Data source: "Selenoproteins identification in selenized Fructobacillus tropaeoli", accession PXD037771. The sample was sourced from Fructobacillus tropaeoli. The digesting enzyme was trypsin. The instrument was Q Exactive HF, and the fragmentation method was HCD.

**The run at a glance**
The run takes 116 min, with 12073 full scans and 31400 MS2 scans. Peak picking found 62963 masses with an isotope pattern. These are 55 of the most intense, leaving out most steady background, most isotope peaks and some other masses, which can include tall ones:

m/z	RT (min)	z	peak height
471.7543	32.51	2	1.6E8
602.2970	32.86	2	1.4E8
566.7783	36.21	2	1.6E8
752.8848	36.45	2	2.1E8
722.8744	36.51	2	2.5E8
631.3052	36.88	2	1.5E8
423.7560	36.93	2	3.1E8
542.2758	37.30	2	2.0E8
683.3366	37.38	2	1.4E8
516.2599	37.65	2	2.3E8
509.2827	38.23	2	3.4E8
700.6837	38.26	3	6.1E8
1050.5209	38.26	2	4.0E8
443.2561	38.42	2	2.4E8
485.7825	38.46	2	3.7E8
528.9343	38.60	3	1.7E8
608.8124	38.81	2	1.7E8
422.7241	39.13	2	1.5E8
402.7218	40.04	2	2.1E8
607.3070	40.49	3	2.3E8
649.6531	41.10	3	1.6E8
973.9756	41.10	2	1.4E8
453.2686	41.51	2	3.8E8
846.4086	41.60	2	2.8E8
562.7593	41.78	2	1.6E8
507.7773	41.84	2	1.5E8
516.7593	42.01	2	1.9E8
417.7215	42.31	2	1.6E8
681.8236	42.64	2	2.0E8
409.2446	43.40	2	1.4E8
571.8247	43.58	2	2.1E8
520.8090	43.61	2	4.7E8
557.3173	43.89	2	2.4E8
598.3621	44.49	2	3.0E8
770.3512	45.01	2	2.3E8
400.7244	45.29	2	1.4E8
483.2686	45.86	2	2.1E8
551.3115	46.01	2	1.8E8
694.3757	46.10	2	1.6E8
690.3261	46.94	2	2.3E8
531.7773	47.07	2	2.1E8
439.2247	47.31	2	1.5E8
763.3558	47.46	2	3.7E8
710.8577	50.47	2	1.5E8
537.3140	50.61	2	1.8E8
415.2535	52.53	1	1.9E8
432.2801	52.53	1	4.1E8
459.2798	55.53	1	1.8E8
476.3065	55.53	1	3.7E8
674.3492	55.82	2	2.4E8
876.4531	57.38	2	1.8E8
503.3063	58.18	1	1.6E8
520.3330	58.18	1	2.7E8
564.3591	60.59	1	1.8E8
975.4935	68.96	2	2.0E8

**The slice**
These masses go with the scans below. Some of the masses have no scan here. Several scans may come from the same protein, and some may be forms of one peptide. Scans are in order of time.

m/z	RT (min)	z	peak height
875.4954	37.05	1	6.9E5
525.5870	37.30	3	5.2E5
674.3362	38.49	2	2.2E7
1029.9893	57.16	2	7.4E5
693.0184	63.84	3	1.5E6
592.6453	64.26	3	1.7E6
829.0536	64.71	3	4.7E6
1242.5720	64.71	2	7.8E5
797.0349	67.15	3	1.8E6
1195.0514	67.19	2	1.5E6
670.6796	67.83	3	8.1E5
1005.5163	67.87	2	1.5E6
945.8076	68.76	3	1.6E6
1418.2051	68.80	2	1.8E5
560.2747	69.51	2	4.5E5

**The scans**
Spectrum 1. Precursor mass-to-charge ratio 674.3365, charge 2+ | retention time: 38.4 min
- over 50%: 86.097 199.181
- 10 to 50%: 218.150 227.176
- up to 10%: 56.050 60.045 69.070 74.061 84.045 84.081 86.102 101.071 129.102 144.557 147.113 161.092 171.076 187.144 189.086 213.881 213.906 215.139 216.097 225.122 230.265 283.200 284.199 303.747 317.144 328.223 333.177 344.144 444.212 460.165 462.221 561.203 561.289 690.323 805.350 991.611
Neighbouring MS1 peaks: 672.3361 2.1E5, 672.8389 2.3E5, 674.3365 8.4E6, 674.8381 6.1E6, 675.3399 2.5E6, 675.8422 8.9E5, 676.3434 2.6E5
Annotated peaks:
* 86.097 = immonium L/I
* 199.181 = a2+
* 227.176 = b2+
* 218.150 = y2+
* 462.221 = y4+
* 333.177 = y3+
* 101.071 = immonium Q
* 215.139 = internal-LT
* 147.113 = y1+
* 74.061 = immonium T
* 189.086 = internal-TS
* 129.102 = y1-H2O+
* 561.289 = y5+
* 328.223 = b3+
* 161.092 = internal-TS-CO
* 344.144 = internal-DEV
* 216.097 = internal-SQ
* 84.081 = immonium K-NH3
* 84.045 = immonium E-H2O
* 187.144 = internal-LT-CO
* 171.076 = internal-TS-H2O
* 317.144 = internal-TSQ
* 444.212 = y4-H2O+
* 460.165 = internal-SQDE
* 60.045 = immonium S
* 805.350 = y7+
Rank 1: ILTSQDEVEDAK - almost certain
Protein: Methionine aminopeptidase (map, A0A3F3GYI9)

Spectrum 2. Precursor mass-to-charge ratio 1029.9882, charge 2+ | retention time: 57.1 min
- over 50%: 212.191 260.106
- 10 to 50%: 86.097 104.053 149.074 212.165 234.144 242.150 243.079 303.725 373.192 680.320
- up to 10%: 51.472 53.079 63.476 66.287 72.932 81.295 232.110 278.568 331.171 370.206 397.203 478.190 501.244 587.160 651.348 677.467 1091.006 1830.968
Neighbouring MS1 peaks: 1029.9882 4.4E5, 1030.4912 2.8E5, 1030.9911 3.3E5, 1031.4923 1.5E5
Annotated peaks:
* 260.106 = b2+
* 104.053 = immonium M
* 680.320 = y6+
* 242.150 = internal-QI
* 86.097 = immonium L/I
* 373.192 = b3+
* 243.079 = b2-NH3+
* 234.144 = y2+
* 370.206 = internal-QIQ
* 501.244 = b4+
* 232.110 = a2+
* 397.203 = y3+
Rank 1: MQIQVTTEDGYLPDAYSK - highly likely
Protein: Phosphatidylethanolamine-binding protein (PEBP) family (PEBP) (FTRO_0080480, A0A3F3H4S0)

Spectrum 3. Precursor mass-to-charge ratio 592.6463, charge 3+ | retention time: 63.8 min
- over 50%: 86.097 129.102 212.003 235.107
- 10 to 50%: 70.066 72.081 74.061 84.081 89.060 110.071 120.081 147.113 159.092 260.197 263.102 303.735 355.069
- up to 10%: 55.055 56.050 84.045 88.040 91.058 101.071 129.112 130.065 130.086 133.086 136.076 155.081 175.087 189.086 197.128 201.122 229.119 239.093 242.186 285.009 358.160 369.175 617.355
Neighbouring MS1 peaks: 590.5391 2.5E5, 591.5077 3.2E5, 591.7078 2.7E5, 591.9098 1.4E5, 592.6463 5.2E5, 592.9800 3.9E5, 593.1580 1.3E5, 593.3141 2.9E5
Annotated peaks:
* 86.097 = immonium L/I
* 235.107 = a2+
* 129.102 = y1-H2O+
* 72.081 = immonium V
* 120.081 = immonium F
* 84.081 = immonium K-NH3
* 159.092 = immonium W
* 70.066 = immonium P
* 263.102 = b2+
* 74.061 = y1++
* 260.197 = y2+
* 147.113 = y1+
* 84.045 = immonium E-H2O
* 617.355 = y5+
* 130.086 = y1-NH3+
* 358.160 = internal-DIE
* 242.186 = y2-H2O+
* 201.122 = internal-DI-CO
* 369.175 = internal-PGVD
* 155.081 = internal-PG
* 229.119 = internal-DI
* 88.040 = a1+
Rank 1: DFIKPGVDTWDIELK - highly likely
Protein: Methionine aminopeptidase (map, A0A3F3GYI9)

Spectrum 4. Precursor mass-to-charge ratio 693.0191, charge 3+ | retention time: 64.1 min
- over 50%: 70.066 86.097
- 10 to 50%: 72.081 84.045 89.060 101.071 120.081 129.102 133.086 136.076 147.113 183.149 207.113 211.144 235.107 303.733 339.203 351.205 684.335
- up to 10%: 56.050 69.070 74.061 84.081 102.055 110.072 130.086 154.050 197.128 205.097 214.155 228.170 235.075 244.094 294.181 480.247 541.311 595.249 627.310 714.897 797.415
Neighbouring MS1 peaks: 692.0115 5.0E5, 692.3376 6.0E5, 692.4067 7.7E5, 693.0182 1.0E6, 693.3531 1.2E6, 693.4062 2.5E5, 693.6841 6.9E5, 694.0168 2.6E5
Annotated peaks:
* 70.066 = immonium P
* 86.097 = immonium L/I
* 136.076 = immonium Y
* 72.081 = immonium V
* 101.071 = immonium Q
* 183.149 = internal-PL-CO
* 207.113 = a2+
* 84.045 = immonium E-H2O
* 684.335 = y6+
* 339.203 = internal-PLQ
* 120.081 = immonium F
* 211.144 = internal-PL
* 351.205 = y3+
* 147.113 = y1+
* 129.102 = y1-H2O+
* 235.107 = b2+
* 84.081 = immonium K-NH3
* 797.415 = y7+
* 480.247 = y4+
* 110.072 = immonium H
* 627.310 = y5+
* 205.097 = internal-GF
* 130.086 = y1-NH3+
* 294.181 = y2+
* 102.055 = immonium E
* 74.061 = y1++
* 197.128 = internal-VP
Rank 1: AYIEDHGGVPLQIGFEGFK - highly likely
Protein: Methionine aminopeptidase (map, A0A3F3GYI9)

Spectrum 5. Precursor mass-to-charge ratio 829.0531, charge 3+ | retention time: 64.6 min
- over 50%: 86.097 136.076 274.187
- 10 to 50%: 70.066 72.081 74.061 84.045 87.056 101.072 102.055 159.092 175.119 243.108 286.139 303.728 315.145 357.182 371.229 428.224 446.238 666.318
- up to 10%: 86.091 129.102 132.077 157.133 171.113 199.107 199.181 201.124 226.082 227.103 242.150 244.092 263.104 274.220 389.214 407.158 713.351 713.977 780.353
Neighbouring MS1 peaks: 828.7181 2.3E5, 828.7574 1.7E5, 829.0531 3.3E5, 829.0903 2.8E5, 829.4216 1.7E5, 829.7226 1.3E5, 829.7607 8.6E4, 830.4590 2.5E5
Annotated peaks:
* 86.097 = immonium L/I
* 136.076 = immonium Y
* 274.187 = y2+
* 72.081 = immonium V
* 286.139 = b3+
* 175.119 = y1+
* 446.238 = y4+
* 101.072 = immonium Q
* 84.045 = immonium E-H2O
* 74.061 = immonium T
* 87.056 = immonium N
* 666.318 = y6+
* 159.092 = immonium W
* 102.055 = immonium E
* 428.224 = y4-H2O+
* 315.145 = internal-GWA
* 243.108 = internal-NQ
* 244.092 = internal-QD
* 713.351 = b7+
* 171.113 = b2+
* 242.150 = internal-IQ
* 407.158 = internal-QDY
* 780.353 = y7+
* 389.214 = y3+
Rank 1: IGDIGWAIQDYTENQNGYGDVR at M+1 - highly likely
Protein: Methionine aminopeptidase (map, A0A3F3GYI9)

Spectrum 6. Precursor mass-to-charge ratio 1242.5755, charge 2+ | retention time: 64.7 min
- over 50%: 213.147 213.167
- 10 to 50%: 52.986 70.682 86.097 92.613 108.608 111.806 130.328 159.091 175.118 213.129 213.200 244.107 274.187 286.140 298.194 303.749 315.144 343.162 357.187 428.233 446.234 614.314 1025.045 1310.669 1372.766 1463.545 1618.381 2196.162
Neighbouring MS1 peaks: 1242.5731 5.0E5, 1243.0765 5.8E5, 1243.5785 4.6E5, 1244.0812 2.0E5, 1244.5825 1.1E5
Annotated peaks:
* 274.187 = y2+
* 86.097 = immonium L/I
* 286.140 = b3+
* 159.091 = immonium W
* 315.144 = internal-GWA
* 446.234 = y4+
* 175.118 = y1+
* 343.162 = internal-GDIG
* 428.233 = y4-H2O+
Rank 1: IGDIGWAIQDYTENQNGYGDVR - about even
Protein: Methionine aminopeptidase (map, A0A3F3GYI9), if the peptide is right

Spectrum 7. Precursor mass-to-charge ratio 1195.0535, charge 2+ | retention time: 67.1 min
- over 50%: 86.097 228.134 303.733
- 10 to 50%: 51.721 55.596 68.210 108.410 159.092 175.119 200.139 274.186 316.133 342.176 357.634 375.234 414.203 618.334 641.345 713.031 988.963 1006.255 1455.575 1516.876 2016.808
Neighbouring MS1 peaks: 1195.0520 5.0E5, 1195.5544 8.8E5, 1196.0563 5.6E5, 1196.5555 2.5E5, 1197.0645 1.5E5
Annotated peaks:
* 86.097 = immonium L/I
* 228.134 = b2+
* 159.092 = immonium W
* 375.234 = y3+
* 618.334 = y5+
* 175.119 = y1+
* 274.186 = y2+
* 342.176 = internal-NLGG
* 200.139 = a2+
* 641.345 = b6+
Rank 1: INLGGWEVETDDTPEDGWTVR - highly likely
Protein: Methionine aminopeptidase (map, A0A3F3GYI9)

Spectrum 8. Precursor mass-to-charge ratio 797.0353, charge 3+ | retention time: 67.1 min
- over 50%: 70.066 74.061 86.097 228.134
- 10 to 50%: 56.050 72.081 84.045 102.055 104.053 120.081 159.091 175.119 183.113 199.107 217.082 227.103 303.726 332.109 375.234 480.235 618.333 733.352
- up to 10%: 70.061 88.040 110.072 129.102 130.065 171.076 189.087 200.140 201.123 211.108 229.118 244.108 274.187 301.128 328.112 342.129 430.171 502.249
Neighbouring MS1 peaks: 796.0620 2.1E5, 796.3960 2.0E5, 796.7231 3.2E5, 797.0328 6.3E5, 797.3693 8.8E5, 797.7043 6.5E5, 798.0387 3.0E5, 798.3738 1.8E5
The same neutral mass as scan 7, at another charge and at about the same time. The peaks in common include scan 7's b2+, y1+, y2+, y3+ and y5+.
Annotated peaks:
* 86.097 = immonium L/I
* 70.066 = immonium P
* 228.134 = b2+
* 74.061 = immonium T
* 72.081 = immonium V
* 618.333 = y5+
* 159.091 = immonium W
* 102.055 = immonium E
* 175.119 = y1+
* 199.107 = internal-TP
* 375.234 = y3+
* 227.103 = internal-PE
* 332.109 = internal-TDD
* 480.235 = y8++
* 84.045 = immonium E-H2O
* 217.082 = internal-TD
* 733.352 = y6+
* 183.113 = internal-TV-H2O
* 200.140 = a2+
* 189.087 = internal-TD-CO
* 342.129 = internal-PED
* 211.108 = b2-NH3+
* 229.118 = internal-EV
* 274.187 = y2+
* 430.171 = internal-GGWE
* 88.040 = immonium D
* 301.128 = internal-GGW
* 201.123 = internal-TV
* 244.108 = internal-GW
Rank 1: INLGGWEVETDDTPEDGWTVR - highly likely
Protein: Methionine aminopeptidase (map, A0A3F3GYI9)

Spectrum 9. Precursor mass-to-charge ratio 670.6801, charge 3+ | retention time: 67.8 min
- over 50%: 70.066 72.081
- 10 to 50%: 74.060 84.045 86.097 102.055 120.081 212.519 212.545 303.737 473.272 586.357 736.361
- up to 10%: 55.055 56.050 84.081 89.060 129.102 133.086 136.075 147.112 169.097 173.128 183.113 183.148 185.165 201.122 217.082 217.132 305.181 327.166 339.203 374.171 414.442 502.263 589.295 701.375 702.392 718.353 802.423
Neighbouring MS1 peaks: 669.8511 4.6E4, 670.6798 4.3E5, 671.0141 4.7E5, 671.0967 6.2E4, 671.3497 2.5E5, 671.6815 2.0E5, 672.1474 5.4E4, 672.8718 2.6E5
Annotated peaks:
* 72.081 = immonium V
* 70.066 = immonium P
* 86.097 = immonium L/I
* 473.272 = y5+
* 102.055 = immonium E
* 120.081 = immonium F
* 586.357 = y6+
* 84.045 = immonium E-H2O
* 736.361 = b6+
* 74.060 = y1++
* 339.203 = internal-PIQ
* 701.375 = y7+
* 201.122 = internal-VT
* 802.423 = y8+
* 374.171 = internal-PFE
* 136.075 = immonium Y
* 217.082 = internal-TD
* 129.102 = y1-H2O+
* 147.112 = y1+
* 718.353 = b6-H2O+
* 327.166 = internal-PAGT
* 173.128 = internal-VT-CO
* 84.081 = immonium K-NH3
* 589.295 = b5+
* 305.181 = y3+
* 169.097 = internal-PA
* 183.113 = internal-VT-H2O
* 502.263 = b4+
Rank 1: YPIQSFPFEVTDLPAGTK - almost certain
Protein: Phosphatidylethanolamine-binding protein (PEBP) family (PEBP) (FTRO_0080480, A0A3F3H4S0)

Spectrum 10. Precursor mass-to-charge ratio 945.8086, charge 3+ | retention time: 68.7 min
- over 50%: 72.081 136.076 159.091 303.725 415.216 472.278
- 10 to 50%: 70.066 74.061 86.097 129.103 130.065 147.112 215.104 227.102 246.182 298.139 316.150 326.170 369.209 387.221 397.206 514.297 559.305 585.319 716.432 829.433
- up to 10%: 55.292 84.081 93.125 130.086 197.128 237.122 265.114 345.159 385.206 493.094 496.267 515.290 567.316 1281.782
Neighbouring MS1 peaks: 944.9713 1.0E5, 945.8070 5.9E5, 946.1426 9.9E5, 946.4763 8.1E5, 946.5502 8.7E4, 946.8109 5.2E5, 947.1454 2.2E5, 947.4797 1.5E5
Annotated peaks:
* 159.091 = immonium W
* 472.278 = y4+
* 72.081 = immonium V
* 136.076 = immonium Y
* 415.216 = b4+
* 316.150 = b3+
* 397.206 = b4-H2O+
* 298.139 = b3-H2O+
* 559.305 = y5+
* 246.182 = y2+
* 86.097 = immonium L/I
* 147.112 = y1+
* 227.102 = internal-PE
* 70.066 = immonium P
* 829.433 = y8+
* 514.297 = b5+
* 387.221 = a4+
* 326.170 = internal-PEV
* 215.104 = b2+
* 129.103 = y1-H2O+
* 74.061 = y1++
* 130.086 = y1-NH3+
* 84.081 = immonium K-NH3
* 496.267 = b5-H2O+
* 385.206 = internal-VGLD
Rank 1: VDTVVGLDGAVSDSAWTYAVGNVSPEVK - highly likely
Protein: Methionine aminopeptidase (map, A0A3F3GYI9)

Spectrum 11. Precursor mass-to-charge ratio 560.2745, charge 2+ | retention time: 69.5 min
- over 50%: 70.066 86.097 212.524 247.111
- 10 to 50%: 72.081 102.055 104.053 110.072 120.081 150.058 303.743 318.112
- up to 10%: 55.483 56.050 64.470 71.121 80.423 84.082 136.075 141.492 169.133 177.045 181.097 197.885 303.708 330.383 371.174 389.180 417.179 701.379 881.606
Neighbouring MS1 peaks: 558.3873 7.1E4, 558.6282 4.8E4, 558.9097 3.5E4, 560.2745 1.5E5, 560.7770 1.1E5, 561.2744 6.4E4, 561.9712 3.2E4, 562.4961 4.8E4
Annotated peaks:
* 70.066 = immonium P
* 247.111 = y2+
* 86.097 = immonium L/I
* 72.081 = immonium V
* 104.053 = immonium M
* 102.055 = a1+
* 150.058 = y1+
* 318.112 = b3+
* 417.179 = b4+
Rank 1: EGMVITIEPM - about even
Protein: Methionine aminopeptidase (map, A0A3F3GYI9), if the peptide is right

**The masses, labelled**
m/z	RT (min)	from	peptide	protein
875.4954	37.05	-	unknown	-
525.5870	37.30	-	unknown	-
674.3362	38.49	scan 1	ILTSQDEVEDAK	map
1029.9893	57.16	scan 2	MQIQVTTEDGYLPDAYSK	Phosphatidylethanolamine-binding protein (PEBP) family (PEBP) (A0A3F3H4S0)
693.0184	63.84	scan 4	AYIEDHGGVPLQIGFEGFK	map
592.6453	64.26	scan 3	DFIKPGVDTWDIELK	map
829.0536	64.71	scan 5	IGDIGWAIQDYTENQNGYGDVR at M+1	map
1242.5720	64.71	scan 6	IGDIGWAIQDYTENQNGYGDVR (uncertain)	map, if the peptide is right
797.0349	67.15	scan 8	INLGGWEVETDDTPEDGWTVR	map
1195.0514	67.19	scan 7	INLGGWEVETDDTPEDGWTVR	map
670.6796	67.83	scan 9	YPIQSFPFEVTDLPAGTK	Phosphatidylethanolamine-binding protein (PEBP) family (PEBP) (A0A3F3H4S0)
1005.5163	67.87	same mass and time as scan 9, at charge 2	YPIQSFPFEVTDLPAGTK	Phosphatidylethanolamine-binding protein (PEBP) family (PEBP) (A0A3F3H4S0)
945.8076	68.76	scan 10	VDTVVGLDGAVSDSAWTYAVGNVSPEVK	map
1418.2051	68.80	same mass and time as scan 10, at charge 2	VDTVVGLDGAVSDSAWTYAVGNVSPEVK	map
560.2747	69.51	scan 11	EGMVITIEPM (uncertain)	map, if the peptide is right

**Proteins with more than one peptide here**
- Scans 1, 3, 4, 5, 7, 8 and 10: 6 peptides of Methionine aminopeptidase (map, A0A3F3GYI9). These scans cover residues 29-43, 46-64, 94-121, 144-165, 206-226 and 249-260 of its 262 residues. Scans 6 and 11 may belong here too.
- Scans 2 and 9: 2 peptides of Phosphatidylethanolamine-binding protein (PEBP) family (PEBP) (FTRO_0080480, A0A3F3H4S0). These scans cover residues 1-18 and 29-46 of its 182 residues.